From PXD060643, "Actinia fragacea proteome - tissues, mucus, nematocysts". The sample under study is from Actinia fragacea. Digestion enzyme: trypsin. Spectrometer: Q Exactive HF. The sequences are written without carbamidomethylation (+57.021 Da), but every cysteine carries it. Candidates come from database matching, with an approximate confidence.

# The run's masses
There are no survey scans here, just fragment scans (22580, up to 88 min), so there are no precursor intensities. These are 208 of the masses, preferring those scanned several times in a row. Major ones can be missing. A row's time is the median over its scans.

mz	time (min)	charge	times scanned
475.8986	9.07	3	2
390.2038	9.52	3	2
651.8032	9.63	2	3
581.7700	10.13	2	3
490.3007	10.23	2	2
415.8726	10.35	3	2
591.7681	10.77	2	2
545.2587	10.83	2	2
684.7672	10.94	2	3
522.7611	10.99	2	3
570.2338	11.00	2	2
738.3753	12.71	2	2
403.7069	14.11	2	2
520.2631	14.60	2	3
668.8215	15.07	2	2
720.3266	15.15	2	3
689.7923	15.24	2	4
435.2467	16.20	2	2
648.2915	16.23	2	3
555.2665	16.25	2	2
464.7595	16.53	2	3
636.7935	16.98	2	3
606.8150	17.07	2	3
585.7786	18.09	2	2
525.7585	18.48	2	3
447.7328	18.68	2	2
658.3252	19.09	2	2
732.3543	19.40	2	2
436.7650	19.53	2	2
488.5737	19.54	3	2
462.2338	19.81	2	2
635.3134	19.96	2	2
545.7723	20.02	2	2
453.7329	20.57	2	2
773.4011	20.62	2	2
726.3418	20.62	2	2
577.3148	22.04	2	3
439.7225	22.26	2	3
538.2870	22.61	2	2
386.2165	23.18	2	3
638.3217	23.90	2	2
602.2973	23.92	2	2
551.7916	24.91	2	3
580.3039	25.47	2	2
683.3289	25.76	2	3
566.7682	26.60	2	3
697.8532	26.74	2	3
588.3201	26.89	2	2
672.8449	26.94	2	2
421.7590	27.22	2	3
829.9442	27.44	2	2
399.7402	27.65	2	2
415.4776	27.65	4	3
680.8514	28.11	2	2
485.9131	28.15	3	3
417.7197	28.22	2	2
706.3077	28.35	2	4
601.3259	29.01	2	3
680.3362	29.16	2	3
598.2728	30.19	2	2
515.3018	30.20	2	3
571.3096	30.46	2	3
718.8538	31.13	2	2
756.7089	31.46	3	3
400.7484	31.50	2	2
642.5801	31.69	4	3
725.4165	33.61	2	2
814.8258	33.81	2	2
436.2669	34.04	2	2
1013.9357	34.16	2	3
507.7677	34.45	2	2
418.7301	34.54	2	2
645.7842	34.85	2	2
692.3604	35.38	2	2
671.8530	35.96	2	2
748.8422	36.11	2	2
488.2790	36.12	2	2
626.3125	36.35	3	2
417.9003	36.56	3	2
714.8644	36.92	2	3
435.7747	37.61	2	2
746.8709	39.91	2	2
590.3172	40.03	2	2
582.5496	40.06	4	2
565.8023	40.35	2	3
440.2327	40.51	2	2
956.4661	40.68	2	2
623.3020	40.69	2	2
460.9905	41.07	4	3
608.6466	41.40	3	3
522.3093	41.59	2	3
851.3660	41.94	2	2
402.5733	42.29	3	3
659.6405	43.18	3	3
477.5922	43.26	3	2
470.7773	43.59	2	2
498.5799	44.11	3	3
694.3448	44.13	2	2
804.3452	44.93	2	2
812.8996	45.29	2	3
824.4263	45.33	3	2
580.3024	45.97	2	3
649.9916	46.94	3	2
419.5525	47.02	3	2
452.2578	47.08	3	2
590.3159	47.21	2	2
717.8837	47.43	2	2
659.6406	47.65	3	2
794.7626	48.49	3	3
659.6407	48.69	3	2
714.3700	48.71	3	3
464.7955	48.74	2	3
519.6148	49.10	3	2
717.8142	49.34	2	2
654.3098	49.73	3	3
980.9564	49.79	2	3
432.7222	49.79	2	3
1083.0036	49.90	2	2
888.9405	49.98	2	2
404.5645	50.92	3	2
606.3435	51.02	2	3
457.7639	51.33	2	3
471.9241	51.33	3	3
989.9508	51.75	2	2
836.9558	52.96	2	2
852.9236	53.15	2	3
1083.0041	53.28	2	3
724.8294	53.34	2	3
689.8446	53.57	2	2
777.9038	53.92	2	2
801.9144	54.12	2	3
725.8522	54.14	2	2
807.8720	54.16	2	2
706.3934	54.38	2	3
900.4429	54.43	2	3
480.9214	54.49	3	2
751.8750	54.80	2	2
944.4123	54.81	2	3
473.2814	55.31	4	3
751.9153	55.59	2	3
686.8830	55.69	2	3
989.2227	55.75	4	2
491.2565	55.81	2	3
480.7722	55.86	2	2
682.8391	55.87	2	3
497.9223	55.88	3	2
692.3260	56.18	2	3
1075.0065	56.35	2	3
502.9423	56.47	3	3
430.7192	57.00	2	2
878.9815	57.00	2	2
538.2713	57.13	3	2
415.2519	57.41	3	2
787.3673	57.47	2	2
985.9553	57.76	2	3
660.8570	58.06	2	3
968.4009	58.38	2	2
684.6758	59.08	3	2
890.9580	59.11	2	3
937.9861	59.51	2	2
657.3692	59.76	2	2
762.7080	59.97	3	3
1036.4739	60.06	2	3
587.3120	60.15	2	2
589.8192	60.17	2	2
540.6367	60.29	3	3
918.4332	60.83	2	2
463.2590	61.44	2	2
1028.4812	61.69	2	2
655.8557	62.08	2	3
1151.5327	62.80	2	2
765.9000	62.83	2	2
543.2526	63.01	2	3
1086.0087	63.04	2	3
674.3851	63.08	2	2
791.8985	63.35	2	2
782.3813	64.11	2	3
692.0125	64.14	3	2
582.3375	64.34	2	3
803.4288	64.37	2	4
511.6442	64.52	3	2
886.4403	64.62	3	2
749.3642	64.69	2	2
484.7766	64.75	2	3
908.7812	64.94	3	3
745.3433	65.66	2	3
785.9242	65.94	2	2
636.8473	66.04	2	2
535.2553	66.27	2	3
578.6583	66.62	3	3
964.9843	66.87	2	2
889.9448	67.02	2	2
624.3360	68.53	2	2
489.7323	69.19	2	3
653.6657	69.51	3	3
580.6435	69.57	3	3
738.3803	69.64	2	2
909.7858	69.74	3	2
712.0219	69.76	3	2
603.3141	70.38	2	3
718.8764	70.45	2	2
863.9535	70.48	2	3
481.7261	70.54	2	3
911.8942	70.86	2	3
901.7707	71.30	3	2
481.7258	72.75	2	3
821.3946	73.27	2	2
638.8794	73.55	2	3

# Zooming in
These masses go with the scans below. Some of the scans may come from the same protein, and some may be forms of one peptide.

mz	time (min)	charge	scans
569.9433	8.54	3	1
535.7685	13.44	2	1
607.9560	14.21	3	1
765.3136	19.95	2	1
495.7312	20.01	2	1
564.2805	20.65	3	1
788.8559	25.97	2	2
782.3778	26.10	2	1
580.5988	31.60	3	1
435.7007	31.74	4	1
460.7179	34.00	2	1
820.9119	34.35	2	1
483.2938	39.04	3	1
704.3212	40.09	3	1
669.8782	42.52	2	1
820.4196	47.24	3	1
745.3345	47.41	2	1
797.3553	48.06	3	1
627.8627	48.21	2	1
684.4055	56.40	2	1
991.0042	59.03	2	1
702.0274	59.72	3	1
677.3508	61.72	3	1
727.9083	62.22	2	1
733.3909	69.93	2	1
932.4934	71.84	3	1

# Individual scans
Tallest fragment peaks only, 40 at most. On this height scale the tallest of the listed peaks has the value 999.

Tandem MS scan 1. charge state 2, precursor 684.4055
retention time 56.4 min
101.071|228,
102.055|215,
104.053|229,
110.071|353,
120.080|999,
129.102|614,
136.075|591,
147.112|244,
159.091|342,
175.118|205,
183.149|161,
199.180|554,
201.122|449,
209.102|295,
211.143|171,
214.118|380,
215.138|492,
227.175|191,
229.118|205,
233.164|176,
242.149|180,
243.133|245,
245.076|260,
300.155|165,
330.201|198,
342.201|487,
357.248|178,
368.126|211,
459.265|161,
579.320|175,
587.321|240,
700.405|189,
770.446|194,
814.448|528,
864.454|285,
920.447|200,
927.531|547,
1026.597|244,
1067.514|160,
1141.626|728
Interpreted peaks:
* 175.118 = y1 +R
* 459.265 = y4 +GVQ
* 587.321 = y5 +Q
* 700.405 = y6 +I
* 814.448 = y7 +N
* 927.531 = y8 +L
* 1026.597 = y9 +V
* 1141.626 = y10 +D
* 227.175 = b2 +II
* 342.201 = b3 +D
* 199.180 = a2
* 101.071 = immonium Q
Best candidate: IIDVLNIQGVQR
Match probability: 0.99

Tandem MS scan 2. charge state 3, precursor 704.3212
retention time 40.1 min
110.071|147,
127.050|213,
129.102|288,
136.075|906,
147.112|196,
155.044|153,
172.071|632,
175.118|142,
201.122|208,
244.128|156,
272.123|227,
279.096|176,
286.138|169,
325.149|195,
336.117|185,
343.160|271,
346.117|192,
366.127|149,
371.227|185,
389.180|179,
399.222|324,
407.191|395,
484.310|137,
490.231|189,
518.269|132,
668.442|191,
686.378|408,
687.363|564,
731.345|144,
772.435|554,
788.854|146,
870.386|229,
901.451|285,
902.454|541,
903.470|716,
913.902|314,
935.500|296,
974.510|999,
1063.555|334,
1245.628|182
Interpreted peaks:
* 147.112 = y1 +K
* 518.269 = y4 +HFS
* 731.345 = y12++
* 788.854 = y13++ +D
* 870.386 = y14++ +Y
* 913.902 = y15++ +S
* 172.071 = b2 +GN
* 129.102 = y1-H2O
* 155.044 = b2-NH3
* 366.127 = int. SYD
* 110.071 = immonium H
* 136.075 = immonium Y
Best candidate: GNLSYDVEDKDLEDHFSK
Match probability: 0.90

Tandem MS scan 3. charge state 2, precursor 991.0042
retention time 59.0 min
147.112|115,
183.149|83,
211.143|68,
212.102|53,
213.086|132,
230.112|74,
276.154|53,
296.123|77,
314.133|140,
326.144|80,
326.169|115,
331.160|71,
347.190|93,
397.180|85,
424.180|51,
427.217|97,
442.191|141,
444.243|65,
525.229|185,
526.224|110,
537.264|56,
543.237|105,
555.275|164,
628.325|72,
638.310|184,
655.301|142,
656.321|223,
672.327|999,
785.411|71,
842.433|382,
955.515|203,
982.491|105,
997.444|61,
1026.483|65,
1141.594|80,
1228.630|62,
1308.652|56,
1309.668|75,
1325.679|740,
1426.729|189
Interpreted peaks:
* 147.112 = y1 +K
* 276.154 = y2 +E
* 347.190 = y3 +A
* 672.327 = y6 +PNN
* 785.411 = y7 +L
* 842.433 = y8 +G
* 955.515 = y9 +L
* 1141.594 = y10 +W
* 1228.630 = y11 +S
* 1325.679 = y12 +P
* 1426.729 = y13 +T
* 211.143 = b2 +LP
* 326.169 = b3 +D
* 427.217 = b4 +T
* 555.275 = b5 +Q
* 656.321 = b6 +T
* 1026.483 = b9 +PSW
* 1309.668 = b12 +LGL
* 655.301 = y6-NH3
* 1308.652 = y12-NH3
* 537.264 = b5-H2O
* 638.310 = b6-H2O
* 183.149 = a2
* 628.325 = a6
* 982.491 = parent-NH3++
* 212.102 = int. PN
* 213.086 = int. PD
* 230.112 = int. TQ
* 296.123 = int. PDT-H2O
* 314.133 = int. PDT
* 326.144 = int. PNN
* 331.160 = int. TQT
* 397.180 = int. PNNA
* 442.191 = int. PDTQ
* 526.224 = int. PNNAE
* 543.237 = int. PDTQT
Best candidate: LPDTQTPSWLGLPNNAEK
Match probability: 0.99

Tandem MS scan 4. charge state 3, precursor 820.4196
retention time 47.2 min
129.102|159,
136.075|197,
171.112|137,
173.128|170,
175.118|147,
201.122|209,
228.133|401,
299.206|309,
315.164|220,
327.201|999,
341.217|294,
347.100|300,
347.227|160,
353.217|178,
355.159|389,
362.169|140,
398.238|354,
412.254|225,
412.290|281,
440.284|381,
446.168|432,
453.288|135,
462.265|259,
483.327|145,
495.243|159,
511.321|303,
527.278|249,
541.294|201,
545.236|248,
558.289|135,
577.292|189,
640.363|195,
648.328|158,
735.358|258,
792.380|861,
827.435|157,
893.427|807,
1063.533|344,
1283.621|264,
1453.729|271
Interpreted peaks:
* 175.118 = y1 +R
* 462.265 = y4 +SSI
* 577.292 = y5 +D
* 648.328 = y6 +A
* 735.358 = y7 +S
* 792.380 = y8 +G
* 893.427 = y9 +T
* 1063.533 = y11 +GI
* 201.122 = b2 +VT
* 315.164 = b3 +N
* 827.435 = b7
* 1283.621 = b11
* 1453.729 = b13 +IG
* 495.243 = y10-NH3++
* 173.128 = a2
* 171.112 = int. IG
* 327.201 = int. NVI
* 136.075 = immonium Y
Best candidate: VTNVIYHPTEEIGITGSADSSIR
Match probability: 0.99

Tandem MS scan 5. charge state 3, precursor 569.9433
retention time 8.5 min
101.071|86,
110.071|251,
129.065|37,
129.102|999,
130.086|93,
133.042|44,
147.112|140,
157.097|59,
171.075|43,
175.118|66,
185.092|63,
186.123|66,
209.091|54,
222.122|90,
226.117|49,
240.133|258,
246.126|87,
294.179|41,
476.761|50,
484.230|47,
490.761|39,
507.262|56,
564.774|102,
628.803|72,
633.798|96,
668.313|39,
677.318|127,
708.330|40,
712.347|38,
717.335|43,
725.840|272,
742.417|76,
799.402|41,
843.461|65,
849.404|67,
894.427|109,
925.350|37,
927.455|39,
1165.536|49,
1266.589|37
Interpreted peaks:
* 147.112 = y1 +K
* 294.179 = y2 +F
* 712.347 = y6
* 849.404 = y7 +H
* 1165.536 = y10 +STQ
* 1266.589 = y11 +T
* 633.798 = y11++
* 677.318 = y12++ +S
* 725.840 = y13++ +P
* 484.230 = y13+++
* 129.102 = y1-H2O
* 130.086 = y1-NH3
* 668.313 = y12-H2O++
* 240.133 = b2-H2O
* 101.071 = immonium Q
* 110.071 = immonium H
Best candidate: EKPSTSTQHETTSFK
Match probability: 0.99

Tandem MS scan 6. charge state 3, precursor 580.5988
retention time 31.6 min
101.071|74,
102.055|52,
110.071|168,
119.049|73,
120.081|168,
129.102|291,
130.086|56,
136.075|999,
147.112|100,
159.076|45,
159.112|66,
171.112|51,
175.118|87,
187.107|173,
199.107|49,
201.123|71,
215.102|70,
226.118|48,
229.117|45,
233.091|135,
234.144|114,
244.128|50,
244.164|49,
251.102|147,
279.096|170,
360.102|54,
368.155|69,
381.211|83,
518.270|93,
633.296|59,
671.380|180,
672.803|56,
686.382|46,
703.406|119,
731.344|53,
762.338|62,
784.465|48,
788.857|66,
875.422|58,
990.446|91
Relative to scan 2, this peptide measures about 371.17 Da lighter. The peaks in common include scan 2's y1, y4, y12++ and y13++.
Interpreted peaks:
* 147.112 = y1 +K
* 234.144 = y2 +S
* 381.211 = y3 +F
* 518.270 = y4 +H
* 633.296 = y5 +D
* 762.338 = y6 +E
* 875.422 = y7 +L
* 990.446 = y8 +D
* 731.344 = y12++
* 788.857 = y13++ +D
* 279.096 = b2 +YD
* 129.102 = y1-H2O
* 130.086 = y1-NH3
* 672.803 = y11-H2O++
* 251.102 = a2
* 187.107 = int. DV-CO
* 201.123 = int. VE-CO
* 215.102 = int. DV
* 229.117 = int. VE
* 244.128 = int. DK
* 102.055 = immonium E
* 110.071 = immonium H
* 120.081 = immonium F
* 136.075 = immonium Y
Best candidate: YDVEDKDLEDHFSK
Match probability: 0.99

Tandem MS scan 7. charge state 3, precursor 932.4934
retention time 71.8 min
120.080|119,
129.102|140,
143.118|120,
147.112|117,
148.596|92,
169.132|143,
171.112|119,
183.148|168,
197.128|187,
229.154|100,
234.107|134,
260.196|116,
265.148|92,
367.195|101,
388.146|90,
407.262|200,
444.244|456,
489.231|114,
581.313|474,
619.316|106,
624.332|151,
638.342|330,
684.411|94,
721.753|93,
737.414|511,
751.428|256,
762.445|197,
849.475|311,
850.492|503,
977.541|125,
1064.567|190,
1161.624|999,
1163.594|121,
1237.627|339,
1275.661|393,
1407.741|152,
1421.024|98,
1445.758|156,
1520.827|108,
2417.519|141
Interpreted peaks:
* 147.112 = y1 +K
* 260.196 = y2 +L
* 407.262 = y3 +F
* 762.445 = y7
* 849.475 = y8 +S
* 977.541 = y9 +Q
* 1064.567 = y10 +S
* 1161.624 = y11 +P
* 581.313 = y11++
* 1275.661 = y12 +N
* 638.342 = y12++
* 1445.758 = y14 +GI
* 197.128 = b2 +VP
* 624.332 = b7
* 737.414 = b8 +I
* 850.492 = b9 +I
* 1237.627 = b13
* 1407.741 = b15 +IG
* 1520.827 = b16 +I
* 129.102 = y1-H2O
* 1163.594 = b12-NH3
* 169.132 = a2
* 143.118 = int. GI-CO
* 171.112 = int. GI
* 367.195 = int. PPAT
* 388.146 = int. TNDG
* 120.080 = immonium F
Best candidate: VPPATSAIITNDGIGINPSQSAGNIFLK
Match probability: 0.90

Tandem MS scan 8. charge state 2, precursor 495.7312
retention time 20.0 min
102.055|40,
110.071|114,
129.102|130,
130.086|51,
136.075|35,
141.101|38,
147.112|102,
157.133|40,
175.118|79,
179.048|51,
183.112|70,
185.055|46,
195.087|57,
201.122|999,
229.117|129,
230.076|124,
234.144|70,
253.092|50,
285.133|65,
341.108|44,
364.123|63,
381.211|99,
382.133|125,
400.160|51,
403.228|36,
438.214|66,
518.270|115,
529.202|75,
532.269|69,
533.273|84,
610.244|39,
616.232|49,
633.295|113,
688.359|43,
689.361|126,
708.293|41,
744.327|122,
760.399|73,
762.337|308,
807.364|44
Against scan 6, this peptide measures about 749.33 Da lighter. The peaks in common include scan 6's y1, y2, y3, y4, y5 and y6.
Interpreted peaks:
* 147.112 = y1 +K
* 234.144 = y2 +S
* 381.211 = y3 +F
* 518.270 = y4 +H
* 633.295 = y5 +D
* 762.337 = y6 +E
* 438.214 = y7++ +L
* 229.117 = b2 +DL
* 610.244 = b5 +EDH
* 129.102 = y1-H2O
* 130.086 = y1-NH3
* 744.327 = y6-H2O
* 201.122 = a2
* 253.092 = int. DH
* 285.133 = int. HF
* 364.123 = int. EDH-H2O
* 382.133 = int. EDH
* 400.160 = int. DHF
* 529.202 = int. EDHF
* 102.055 = immonium E
* 110.071 = immonium H
Best candidate: DLEDHFSK
Match probability: 0.99

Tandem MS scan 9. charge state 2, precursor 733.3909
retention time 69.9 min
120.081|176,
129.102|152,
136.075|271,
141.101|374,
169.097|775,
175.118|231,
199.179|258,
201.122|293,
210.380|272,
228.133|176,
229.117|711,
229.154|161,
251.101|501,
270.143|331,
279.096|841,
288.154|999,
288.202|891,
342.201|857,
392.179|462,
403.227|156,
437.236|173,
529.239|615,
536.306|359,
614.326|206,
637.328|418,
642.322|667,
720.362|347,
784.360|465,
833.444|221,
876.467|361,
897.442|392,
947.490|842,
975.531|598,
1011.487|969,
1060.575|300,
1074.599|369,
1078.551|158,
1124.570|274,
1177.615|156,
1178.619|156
Interpreted peaks:
* 876.467 = y8
* 975.531 = y9 +V
* 1074.599 = y10 +V
* 279.096 = b2 +DY
* 392.179 = b3 +L
* 129.102 = y1-H2O
* 251.101 = a2
* 136.075 = immonium Y
Best candidate: DYLVVEDITGTLK
Match probability: 0.90

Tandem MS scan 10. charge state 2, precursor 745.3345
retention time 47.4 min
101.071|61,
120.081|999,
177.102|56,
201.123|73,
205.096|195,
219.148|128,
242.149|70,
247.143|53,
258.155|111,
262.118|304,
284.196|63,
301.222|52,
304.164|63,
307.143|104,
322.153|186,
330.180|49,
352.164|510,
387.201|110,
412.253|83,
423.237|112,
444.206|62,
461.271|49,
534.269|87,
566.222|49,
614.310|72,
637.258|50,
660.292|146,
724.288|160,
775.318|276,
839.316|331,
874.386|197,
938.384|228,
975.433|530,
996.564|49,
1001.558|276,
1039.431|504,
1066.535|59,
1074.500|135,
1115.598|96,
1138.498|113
Interpreted peaks:
* 322.153 = y2 +M(ox)R
* 566.222 = y4 +ED
* 637.258 = y5 +A
* 724.288 = y6 +S
* 839.316 = y7 +D
* 938.384 = y8 +V
* 1039.431 = y9 +T
* 1138.498 = y10 +V
* 205.096 = b2 +FG
* 352.164 = b3 +F
* 258.155 = y2-CH4SO
* 660.292 = y6-CH4SO
* 775.318 = y7-CH4SO
* 874.386 = y8-CH4SO
* 975.433 = y9-CH4SO
* 1074.500 = y10-CH4SO
* 534.269 = b5-H2O
* 177.102 = a2
* 201.123 = int. VT
* 219.148 = int. FV-CO
* 247.143 = int. FV
* 304.164 = int. GFV
* 120.081 = immonium F
Best candidate: FGFVTVDSAEDM(ox)R
Match probability: 0.99

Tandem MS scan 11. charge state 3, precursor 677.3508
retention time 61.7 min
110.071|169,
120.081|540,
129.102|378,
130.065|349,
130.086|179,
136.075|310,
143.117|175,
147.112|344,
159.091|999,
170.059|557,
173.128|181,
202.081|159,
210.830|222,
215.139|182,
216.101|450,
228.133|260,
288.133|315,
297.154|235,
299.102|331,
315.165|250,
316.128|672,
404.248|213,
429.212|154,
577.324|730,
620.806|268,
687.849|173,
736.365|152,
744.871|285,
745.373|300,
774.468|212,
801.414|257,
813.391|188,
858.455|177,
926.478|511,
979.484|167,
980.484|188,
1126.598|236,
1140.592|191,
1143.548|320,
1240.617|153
Interpreted peaks:
* 147.112 = y1 +K
* 404.248 = y4 +TGV
* 774.468 = y8
* 1140.592 = y11 +NDH
* 687.849 = y13++ +SF
* 744.871 = y14++ +N
* 801.414 = y15++ +L
* 316.128 = b2 +WE
* 429.212 = b3 +L
* 129.102 = y1-H2O
* 130.086 = y1-NH3
* 736.365 = y14-NH3++
* 288.133 = a2
* 202.081 = int. NS
* 228.133 = int. LN
* 297.154 = int. LNS-H2O
* 315.165 = int. LNS
* 110.071 = immonium H
* 120.081 = immonium F
* 159.091 = immonium W
* 745.373 = y14++ iso1
Best candidate: WELLNSFNDHTGLVTGVK
Match probability: 0.90

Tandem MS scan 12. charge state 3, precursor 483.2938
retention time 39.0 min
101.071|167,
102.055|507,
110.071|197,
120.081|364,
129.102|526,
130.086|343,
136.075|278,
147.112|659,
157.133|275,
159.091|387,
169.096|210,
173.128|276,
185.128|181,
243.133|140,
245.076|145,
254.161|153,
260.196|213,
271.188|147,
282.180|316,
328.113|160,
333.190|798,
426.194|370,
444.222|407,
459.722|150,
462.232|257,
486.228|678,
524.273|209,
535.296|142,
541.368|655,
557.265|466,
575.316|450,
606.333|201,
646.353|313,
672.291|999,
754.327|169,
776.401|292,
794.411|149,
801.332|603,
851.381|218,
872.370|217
Interpreted peaks:
* 147.112 = y1 +K
* 260.196 = y2 +L
* 541.368 = y5 +PAI
* 271.188 = y5++
* 254.161 = b2 +PR
* 535.296 = b5 +PPS
* 606.333 = b6 +A
* 794.411 = b8 +TS
* 129.102 = y1-H2O
* 130.086 = y1-NH3
* 776.401 = b8-H2O
* 282.180 = int. IPA
Best candidate: PRPPSATSIPAILK
Match probability: 0.99

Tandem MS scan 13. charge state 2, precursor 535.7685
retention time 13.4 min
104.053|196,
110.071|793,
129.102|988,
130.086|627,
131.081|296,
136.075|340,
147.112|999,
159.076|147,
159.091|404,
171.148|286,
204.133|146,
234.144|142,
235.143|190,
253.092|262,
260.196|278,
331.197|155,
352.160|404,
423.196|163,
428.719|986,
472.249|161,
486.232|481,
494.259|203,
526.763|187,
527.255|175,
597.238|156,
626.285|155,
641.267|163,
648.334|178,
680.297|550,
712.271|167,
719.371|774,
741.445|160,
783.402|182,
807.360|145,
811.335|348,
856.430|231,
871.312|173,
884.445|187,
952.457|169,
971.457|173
Interpreted peaks:
* 147.112 = y1 +K
* 260.196 = y2 +L
* 648.334 = y5 +QEM
* 719.371 = y6 +A
* 856.430 = y7 +H
* 428.719 = y7++
* 971.457 = y8 +D
* 486.232 = y8++
* 352.160 = b3 +VDH
* 423.196 = b4 +A
* 680.297 = b6 +QE
* 811.335 = b7 +M
* 129.102 = y1-H2O
* 130.086 = y1-NH3
* 526.763 = parent-H2O++
* 527.255 = parent-NH3++
* 253.092 = int. DH
* 104.053 = immonium M
* 110.071 = immonium H
Best candidate: VDHAQEMLK
Match probability: 0.99

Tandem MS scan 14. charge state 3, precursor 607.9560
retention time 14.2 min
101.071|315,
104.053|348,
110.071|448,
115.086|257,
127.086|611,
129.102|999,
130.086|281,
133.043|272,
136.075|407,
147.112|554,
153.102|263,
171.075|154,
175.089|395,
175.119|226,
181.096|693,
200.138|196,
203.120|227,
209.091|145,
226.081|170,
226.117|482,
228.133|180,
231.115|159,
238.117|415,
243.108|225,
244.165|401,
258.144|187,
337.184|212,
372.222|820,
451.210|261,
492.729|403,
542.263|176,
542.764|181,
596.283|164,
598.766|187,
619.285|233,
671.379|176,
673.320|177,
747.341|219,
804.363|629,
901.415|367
Interpreted peaks:
* 147.112 = y1 +K
* 244.165 = y2 +P
* 671.379 = y6
* 596.283 = y10++
* 129.102 = y1-H2O
* 130.086 = y1-NH3
* 175.089 = a2
* 101.071 = immonium Q
* 104.053 = immonium M
* 136.075 = immonium Y
Best candidate: AMNQSVQNDYGQNKPK
Match probability: 0.90

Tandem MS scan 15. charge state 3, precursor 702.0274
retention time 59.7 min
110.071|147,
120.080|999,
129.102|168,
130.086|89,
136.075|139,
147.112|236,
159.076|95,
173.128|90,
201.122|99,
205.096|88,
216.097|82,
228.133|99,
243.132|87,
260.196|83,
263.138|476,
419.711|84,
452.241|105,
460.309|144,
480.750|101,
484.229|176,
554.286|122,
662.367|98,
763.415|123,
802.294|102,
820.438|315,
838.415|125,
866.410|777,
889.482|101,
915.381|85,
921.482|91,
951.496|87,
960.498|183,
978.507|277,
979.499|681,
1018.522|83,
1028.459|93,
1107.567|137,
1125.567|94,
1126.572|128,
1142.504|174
Interpreted peaks:
* 147.112 = y1 +K
* 260.196 = y2 +I
* 460.309 = y4 +SL
* 662.367 = y6 +SD
* 763.415 = y7 +T
* 820.438 = y8 +G
* 921.482 = y9 +T
* 978.507 = y10 +G
* 1125.567 = y11 +F
* 484.229 = b4
* 866.410 = b8
* 979.499 = b9 +I
* 1126.572 = b10 +F
* 129.102 = y1-H2O
* 130.086 = y1-NH3
* 452.241 = y9-H2O++
* 960.498 = y10-H2O
* 480.750 = y10-H2O++
* 1107.567 = y11-H2O
* 554.286 = y11-H2O++
* 838.415 = a8
* 951.496 = a9
* 159.076 = int. GT
* 173.128 = int. SL-CO
* 201.122 = int. SL
* 205.096 = int. FG
* 216.097 = int. GTG
* 110.071 = immonium H
* 120.080 = immonium F
Best candidate: AQFHPDGLIFGTGTSDSLIK
Match probability: 0.99

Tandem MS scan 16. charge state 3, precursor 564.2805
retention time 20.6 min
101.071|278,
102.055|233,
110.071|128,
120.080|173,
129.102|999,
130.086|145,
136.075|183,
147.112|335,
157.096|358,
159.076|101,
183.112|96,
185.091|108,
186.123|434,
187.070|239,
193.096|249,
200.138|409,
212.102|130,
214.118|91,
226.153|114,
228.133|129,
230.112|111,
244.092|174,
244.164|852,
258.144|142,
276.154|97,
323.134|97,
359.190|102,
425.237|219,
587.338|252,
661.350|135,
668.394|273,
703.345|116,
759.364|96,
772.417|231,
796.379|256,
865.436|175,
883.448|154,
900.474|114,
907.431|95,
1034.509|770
Interpreted peaks:
* 147.112 = y1 +K
* 276.154 = y2 +E
* 661.350 = y6
* 1034.509 = y9 +PFE
* 703.345 = y13++
* 796.379 = y15++ +GE
* 157.096 = b2 +VG
* 130.086 = y1-NH3
* 129.102 = a2
* 258.144 = a3
* 159.076 = int. GT
* 186.123 = int. GK
* 187.070 = int. GE
* 200.138 = int. QV-CO
* 212.102 = int. TQ-H2O
* 226.153 = int. KP
* 228.133 = int. QV
* 230.112 = int. TQ
* 244.092 = int. GEG
* 101.071 = immonium Q
* 102.055 = immonium E
* 120.080 = immonium F
Best candidate: VGEGEGKPFEGTQVEK
Match probability: 0.90

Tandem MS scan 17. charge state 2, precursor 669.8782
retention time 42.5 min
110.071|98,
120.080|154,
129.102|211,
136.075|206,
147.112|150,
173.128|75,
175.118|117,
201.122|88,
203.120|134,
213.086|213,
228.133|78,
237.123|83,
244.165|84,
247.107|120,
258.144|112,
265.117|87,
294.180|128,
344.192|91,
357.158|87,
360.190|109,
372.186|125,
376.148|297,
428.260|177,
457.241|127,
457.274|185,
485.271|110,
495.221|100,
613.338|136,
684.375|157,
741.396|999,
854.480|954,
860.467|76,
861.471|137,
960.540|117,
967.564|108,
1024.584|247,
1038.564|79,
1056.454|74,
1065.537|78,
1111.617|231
Interpreted peaks:
* 175.118 = y1 +R
* 428.260 = y4 +PGV
* 613.338 = y6 +NA
* 684.375 = y7 +A
* 741.396 = y8 +G
* 854.480 = y9 +L
* 967.564 = y10 +I
* 1024.584 = y11 +G
* 1111.617 = y12 +S
* 228.133 = b3 +AGV
* 372.186 = b5 +SG
* 485.271 = b6 +I
* 344.192 = a5
* 457.274 = a6
* 258.144 = int. SGI
Best candidate: AGVSGILGANAPGVR
Match probability: 0.99

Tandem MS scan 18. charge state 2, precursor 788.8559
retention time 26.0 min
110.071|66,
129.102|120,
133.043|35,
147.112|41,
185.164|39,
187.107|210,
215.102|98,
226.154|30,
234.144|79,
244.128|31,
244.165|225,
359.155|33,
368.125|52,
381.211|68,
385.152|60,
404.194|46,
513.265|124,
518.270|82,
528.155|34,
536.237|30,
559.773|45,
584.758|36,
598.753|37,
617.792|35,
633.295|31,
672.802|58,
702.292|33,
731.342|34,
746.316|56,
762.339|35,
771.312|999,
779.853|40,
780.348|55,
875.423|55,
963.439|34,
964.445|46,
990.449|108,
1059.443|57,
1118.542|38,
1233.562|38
Compared with scan 6, this peptide measures about 163.08 Da lighter. Shared peaks include that scan's y2, y3, y4, y5, y6, y7, y8 and y12++.
Interpreted peaks:
* 147.112 = y1 +K
* 234.144 = y2 +S
* 381.211 = y3 +F
* 518.270 = y4 +H
* 633.295 = y5 +D
* 762.339 = y6 +E
* 875.423 = y7 +L
* 990.449 = y8 +D
* 1118.542 = y9 +K
* 559.773 = y9++
* 1233.562 = y10 +D
* 731.342 = y12++ +VE
* 215.102 = b2 +DV
* 702.292 = b6
* 1059.443 = b9 +LED
* 598.753 = b10++ +H
* 129.102 = y1-H2O
* 672.802 = y11-H2O++
* 187.107 = a2
* 779.853 = parent-H2O++
* 780.348 = parent-NH3++
* 359.155 = int. DKD
* 110.071 = immonium H
Best candidate: DVEDKDLEDHFSK
Match probability: 0.99

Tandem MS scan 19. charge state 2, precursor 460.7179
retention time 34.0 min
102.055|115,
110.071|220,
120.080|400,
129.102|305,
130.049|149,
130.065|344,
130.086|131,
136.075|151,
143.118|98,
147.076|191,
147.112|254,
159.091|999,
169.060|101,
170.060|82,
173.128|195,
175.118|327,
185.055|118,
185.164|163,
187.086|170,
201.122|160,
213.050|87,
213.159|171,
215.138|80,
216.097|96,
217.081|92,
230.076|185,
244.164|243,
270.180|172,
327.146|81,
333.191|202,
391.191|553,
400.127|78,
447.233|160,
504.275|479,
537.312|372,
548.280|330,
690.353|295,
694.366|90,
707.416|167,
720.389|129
Interpreted peaks:
* 147.112 = y1 +K
* 333.191 = y2 +W
* 447.233 = y3 +N
* 548.280 = y4 +T
* 129.102 = y1-H2O
* 130.086 = y1-NH3
* 169.060 = b2-H2O
* 102.055 = a1
* 159.091 = immonium W
Best candidate: EGWTNWK
Match probability: 0.98

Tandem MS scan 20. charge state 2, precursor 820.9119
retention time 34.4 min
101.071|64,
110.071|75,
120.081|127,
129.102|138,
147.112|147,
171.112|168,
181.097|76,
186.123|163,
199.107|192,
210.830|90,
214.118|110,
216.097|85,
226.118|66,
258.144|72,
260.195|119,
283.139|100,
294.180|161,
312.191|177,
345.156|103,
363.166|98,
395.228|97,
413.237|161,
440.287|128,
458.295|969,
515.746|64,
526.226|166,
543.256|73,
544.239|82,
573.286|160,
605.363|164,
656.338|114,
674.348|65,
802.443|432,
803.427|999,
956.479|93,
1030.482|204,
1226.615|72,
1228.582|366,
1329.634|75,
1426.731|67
Interpreted peaks:
* 147.112 = y1 +K
* 573.286 = y5
* 1030.482 = y10
* 515.746 = y10++
* 1228.582 = y12 +PT
* 1329.634 = y13 +T
* 199.107 = b2 +TP
* 312.191 = b3 +I
* 413.237 = b4 +T
* 129.102 = y1-H2O
* 258.144 = y2-H2O
* 181.097 = b2-H2O
* 294.180 = b3-H2O
* 395.228 = b4-H2O
* 171.112 = a2
Best candidate: TPITPTPAASMPAEEK
Match probability: 0.90

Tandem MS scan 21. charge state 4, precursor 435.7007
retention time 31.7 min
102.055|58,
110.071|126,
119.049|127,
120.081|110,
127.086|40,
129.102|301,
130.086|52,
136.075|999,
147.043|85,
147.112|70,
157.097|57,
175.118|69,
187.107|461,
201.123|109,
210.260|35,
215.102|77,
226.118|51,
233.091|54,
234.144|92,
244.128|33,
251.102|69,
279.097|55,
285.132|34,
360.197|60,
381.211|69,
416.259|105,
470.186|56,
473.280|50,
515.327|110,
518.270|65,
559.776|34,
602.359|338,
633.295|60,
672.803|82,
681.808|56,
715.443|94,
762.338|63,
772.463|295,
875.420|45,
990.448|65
The same neutral mass as scan 6, in a different charge state and at about the same time. Shared peaks include that scan's y1, y2, y3, y4, y5, y6, y7 and y8.
Interpreted peaks:
* 147.112 = y1 +K
* 234.144 = y2 +S
* 381.211 = y3 +F
* 518.270 = y4 +H
* 633.295 = y5 +D
* 762.338 = y6 +E
* 875.420 = y7 +L
* 990.448 = y8 +D
* 559.776 = y9++ +K
* 681.808 = y11++ +ED
* 279.097 = b2 +YD
* 129.102 = y1-H2O
* 130.086 = y1-NH3
* 672.803 = y11-H2O++
* 251.102 = a2
* 187.107 = int. DV-CO
* 215.102 = int. DV
* 244.128 = int. DK
* 285.132 = int. HF
* 102.055 = immonium E
* 110.071 = immonium H
* 120.081 = immonium F
* 136.075 = immonium Y
Best candidate: YDVEDKDLEDHFSK
Match probability: 0.99

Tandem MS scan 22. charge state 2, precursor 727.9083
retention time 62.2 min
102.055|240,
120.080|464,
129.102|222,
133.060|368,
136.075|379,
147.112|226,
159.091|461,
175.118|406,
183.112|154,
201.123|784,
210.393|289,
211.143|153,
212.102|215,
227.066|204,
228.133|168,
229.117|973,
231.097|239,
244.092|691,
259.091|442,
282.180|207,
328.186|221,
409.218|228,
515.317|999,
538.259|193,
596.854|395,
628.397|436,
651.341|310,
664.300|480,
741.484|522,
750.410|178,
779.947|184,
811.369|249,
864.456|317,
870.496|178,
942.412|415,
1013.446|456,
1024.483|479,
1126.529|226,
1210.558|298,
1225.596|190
Interpreted peaks:
* 147.112 = y1 +K
* 515.317 = y5
* 628.397 = y6 +L
* 741.484 = y7 +I
* 259.091 = b2 +EE
* 129.102 = y1-H2O
* 102.055 = a1
* 231.097 = a2
* 282.180 = int. LPA
Best candidate: EEVQN(deam)LILPAISK
Match probability: 0.55
Other contenders: EEVQ(deam)NLILPAISK (prob. 0.30)
Too few site-determining ions to place the modification firmly.

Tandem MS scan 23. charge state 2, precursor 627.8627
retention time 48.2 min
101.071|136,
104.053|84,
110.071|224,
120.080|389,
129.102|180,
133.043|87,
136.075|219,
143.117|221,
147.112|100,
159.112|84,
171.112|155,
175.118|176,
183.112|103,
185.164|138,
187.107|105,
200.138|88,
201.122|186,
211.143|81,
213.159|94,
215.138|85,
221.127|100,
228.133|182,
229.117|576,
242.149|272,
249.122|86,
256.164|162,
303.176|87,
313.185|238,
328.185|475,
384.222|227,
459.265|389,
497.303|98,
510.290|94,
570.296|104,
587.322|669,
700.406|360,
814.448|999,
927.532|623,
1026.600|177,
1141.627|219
Relative to scan 1, the neutral mass is about 113.09 Da lighter. The peaks in common include that scan's y1, y4, y5, y6, y7, y8, y9 and y10. Moved by the same mass: scan 1's b3 to 229.117 (b2 here).
Interpreted peaks:
* 175.118 = y1 +R
* 303.176 = y2 +Q
* 459.265 = y4 +GV
* 587.322 = y5 +Q
* 700.406 = y6 +I
* 814.448 = y7 +N
* 927.532 = y8 +L
* 1026.600 = y9 +V
* 1141.627 = y10 +D
* 229.117 = b2 +ID
* 328.185 = b3 +V
* 570.296 = y5-NH3
* 201.122 = a2
* 185.164 = int. VL-CO
* 200.138 = int. LN-CO
* 213.159 = int. VL
* 228.133 = int. LN
* 242.149 = int. IQ
* 101.071 = immonium Q
Best candidate: IDVLNIQGVQR
Match probability: 0.99

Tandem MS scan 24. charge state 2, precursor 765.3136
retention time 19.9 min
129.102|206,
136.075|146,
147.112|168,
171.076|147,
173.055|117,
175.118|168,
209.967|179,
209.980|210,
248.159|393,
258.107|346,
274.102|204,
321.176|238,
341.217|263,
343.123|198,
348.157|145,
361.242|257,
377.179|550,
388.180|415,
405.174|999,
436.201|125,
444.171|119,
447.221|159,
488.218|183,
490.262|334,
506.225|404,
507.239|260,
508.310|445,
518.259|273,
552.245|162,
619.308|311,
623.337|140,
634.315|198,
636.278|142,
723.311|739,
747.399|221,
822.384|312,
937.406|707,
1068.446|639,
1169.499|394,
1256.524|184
Interpreted peaks:
* 147.112 = y1 +K
* 321.176 = y3 +SS
* 436.201 = y4 +D
* 507.239 = y5 +A
* 636.278 = y6 +E
* 723.311 = y7 +S
* 822.384 = y8 +V
* 937.406 = y9 +D
* 1068.446 = y10 +M
* 1169.499 = y11 +T
* 1256.524 = y12 +S
* 173.055 = b2 +GD
* 274.102 = b3 +T
* 129.102 = y1-H2O
* 343.123 = b4-H2O
* 444.171 = b5-H2O
Best candidate: GDTSTMDVSEADSSK
Match probability: 0.99

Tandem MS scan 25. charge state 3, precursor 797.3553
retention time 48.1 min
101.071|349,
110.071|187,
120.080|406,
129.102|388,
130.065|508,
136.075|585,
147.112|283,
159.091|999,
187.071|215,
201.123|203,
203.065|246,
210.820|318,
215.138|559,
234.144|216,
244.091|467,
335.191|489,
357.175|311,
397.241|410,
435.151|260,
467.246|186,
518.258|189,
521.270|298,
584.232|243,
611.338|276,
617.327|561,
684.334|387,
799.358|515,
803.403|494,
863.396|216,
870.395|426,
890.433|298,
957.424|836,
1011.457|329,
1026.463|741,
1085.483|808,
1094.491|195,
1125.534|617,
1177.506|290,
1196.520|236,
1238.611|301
Interpreted peaks:
* 147.112 = y1 +K
* 234.144 = y2 +S
* 335.191 = y3 +T
* 521.270 = y4 +W
* 684.334 = y5 +Y
* 799.358 = y6 +D
* 870.395 = y7 +A
* 957.424 = y8 +S
* 1085.483 = y10 +GA
* 518.258 = b4
* 617.327 = b5 +V
* 803.403 = b6 +W
* 890.433 = b7 +S
* 1177.506 = b10 +DGD
* 129.102 = y1-H2O
* 1196.520 = y11-NH3
* 187.071 = int. AD
* 203.065 = int. SD
* 244.091 = int. DQ
* 101.071 = immonium Q
* 136.075 = immonium Y
* 159.091 = immonium W
Best candidate: KPEYVWSDGDQGASADYWTSK
Match probability: 0.99

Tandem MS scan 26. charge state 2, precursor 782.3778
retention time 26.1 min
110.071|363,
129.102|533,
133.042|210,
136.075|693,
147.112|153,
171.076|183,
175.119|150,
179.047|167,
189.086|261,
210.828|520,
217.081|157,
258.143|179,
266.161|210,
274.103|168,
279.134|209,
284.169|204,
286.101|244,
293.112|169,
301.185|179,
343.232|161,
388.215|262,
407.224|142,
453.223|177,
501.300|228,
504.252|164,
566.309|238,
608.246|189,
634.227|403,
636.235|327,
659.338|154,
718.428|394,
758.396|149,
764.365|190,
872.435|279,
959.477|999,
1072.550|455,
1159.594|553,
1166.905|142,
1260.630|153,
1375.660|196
Interpreted peaks:
* 147.112 = y1 +K
* 301.185 = y3 +GP
* 388.215 = y4 +S
* 501.300 = y5 +L
* 758.396 = y7 +EQ
* 872.435 = y8 +N
* 959.477 = y9 +S
* 1072.550 = y10 +L
* 1159.594 = y11 +S
* 1260.630 = y12 +T
* 1375.660 = y13 +D
* 189.086 = b2 +ST
* 129.102 = y1-H2O
* 171.076 = b2-H2O
* 286.101 = b3-H2O
* 258.143 = int. LSG
Best candidate: STDTSLSNEQLSGPK
Match probability: 0.99

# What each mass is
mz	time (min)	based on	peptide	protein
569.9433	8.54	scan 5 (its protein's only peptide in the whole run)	EKPSTSTQHETTSFK	Cilia- and flagella-associated protein 97-like (A0A6P8HDR2) (rests on one peptide)
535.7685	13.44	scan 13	VDHAQEMLK	Tetraspanin (A0A6P8IWL4)
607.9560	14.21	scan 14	AMNQSVQNDYGQNKPK	Tetraspanin (A0A6P8IWL4)
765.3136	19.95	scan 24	GDTSTMDVSEADSSK	Scaffold attachment factor B1-like isoform X1 (A0A6P8I6C1)
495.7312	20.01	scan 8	DLEDHFSK	Glycine-rich RNA-binding protein-like isoform X1 (A0A6P8I4P7)
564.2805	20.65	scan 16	VGEGEGKPFEGTQVEK	Blue chromoprotein 2 (A0A1D7XF02)
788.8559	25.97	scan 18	DVEDKDLEDHFSK	Glycine-rich RNA-binding protein-like isoform X1 (A0A6P8I4P7)
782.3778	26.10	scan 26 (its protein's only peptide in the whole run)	STDTSLSNEQLSGPK	SR-related and CTD-associated factor 4-like (A0A6P8IVC0) (rests on one peptide)
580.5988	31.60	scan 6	YDVEDKDLEDHFSK	Glycine-rich RNA-binding protein-like isoform X1 (A0A6P8I4P7)
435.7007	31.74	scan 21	YDVEDKDLEDHFSK	Glycine-rich RNA-binding protein-like isoform X1 (A0A6P8I4P7)
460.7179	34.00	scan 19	EGWTNWK	alpha-L-fucosidase (A0A6P8I4V7)
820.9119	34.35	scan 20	TPITPTPAASMPAEEK	Pre-mRNA-processing factor 19 (A0A6P8JCD1)
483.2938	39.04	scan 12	PRPPSATSIPAILK	Pre-mRNA-processing factor 19 (A0A6P8JCD1)
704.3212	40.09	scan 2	GNLSYDVEDKDLEDHFSK	Glycine-rich RNA-binding protein-like isoform X1 (A0A6P8I4P7)
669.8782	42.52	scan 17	AGVSGILGANAPGVR	Scaffold attachment factor B1-like isoform X1 (A0A6P8I6C1)
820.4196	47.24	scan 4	VTNVIYHPTEEIGITGSADSSIR	Pre-mRNA-processing factor 19 (A0A6P8JCD1)
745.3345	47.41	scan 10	FGFVTVDSAEDM(ox)R	Glycine-rich RNA-binding protein-like isoform X1 (A0A6P8I4P7)
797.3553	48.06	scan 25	KPEYVWSDGDQGASADYWTSK	alpha-L-fucosidase (A0A6P8I4V7)
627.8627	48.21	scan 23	IDVLNIQGVQR	Dynein heavy chain, cytoplasmic (A0A6P8I8B9)
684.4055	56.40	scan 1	IIDVLNIQGVQR	Dynein heavy chain, cytoplasmic (A0A6P8I8B9)
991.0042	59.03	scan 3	LPDTQTPSWLGLPNNAEK	Dynein heavy chain, cytoplasmic (A0A6P8I8B9)
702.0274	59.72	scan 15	AQFHPDGLIFGTGTSDSLIK	Pre-mRNA-processing factor 19 (A0A6P8JCD1)
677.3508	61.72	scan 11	WELLNSFNDHTGLVTGVK	Pre-mRNA-processing factor 19 (A0A6P8JCD1)
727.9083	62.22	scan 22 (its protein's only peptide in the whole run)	EEVQN(deam)LILPAISK (site uncertain)	Gamma-glutamyl peptidase 5-like (A0A6P8I8S2) (rests on one peptide)
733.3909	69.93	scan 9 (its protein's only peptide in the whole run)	DYLVVEDITGTLK	Cubilin-like (A0A6P8GY62) (rests on one peptide)
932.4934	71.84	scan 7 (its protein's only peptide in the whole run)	VPPATSAIITNDGIGINPSQSAGNIFLK	Ubiquitin-fold modifier 1 (A0A6P8HU23) (rests on one peptide)

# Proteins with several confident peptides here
- Scans 1, 3 and 23: 3 peptides of Dynein heavy chain, cytoplasmic (LOC116299720, A0A6P8I8B9, Actinia tenebrosa). These scans cover residues 1590-1601 and 4307-4324 of its 4667 residues.
- Scans 2, 6, 8, 10, 18 and 21: 5 peptides of Glycine-rich RNA-binding protein-like isoform X1 (LOC116299049, A0A6P8I4P7, Actinia tenebrosa). These scans cover residues 11-28 and 48-60 of its 188 residues.
- Scans 4, 11, 12, 15 and 20: 5 peptides of Pre-mRNA-processing factor 19 (LOC116308026, A0A6P8JCD1, Actinia tenebrosa). These scans cover residues 168-181, 248-263, 376-398, 466-485 and 575-592 of its 614 residues.
- Scans 13 and 14: 2 peptides of Tetraspanin (LOC116305692, A0A6P8IWL4, Actinia tenebrosa). These scans cover residues 119-134 and 139-147 of its 235 residues.
- Scans 17 and 24: 2 peptides of Scaffold attachment factor B1-like isoform X1 (LOC116296390, A0A6P8I6C1, Actinia tenebrosa). These scans cover residues 257-271 and 931-945 of its 1158 residues.
- Scans 19 and 25: 2 peptides of alpha-L-fucosidase (LOC116295976, A0A6P8I4V7, Actinia tenebrosa). These scans cover residues 126-132 and 210-230 of its 453 residues.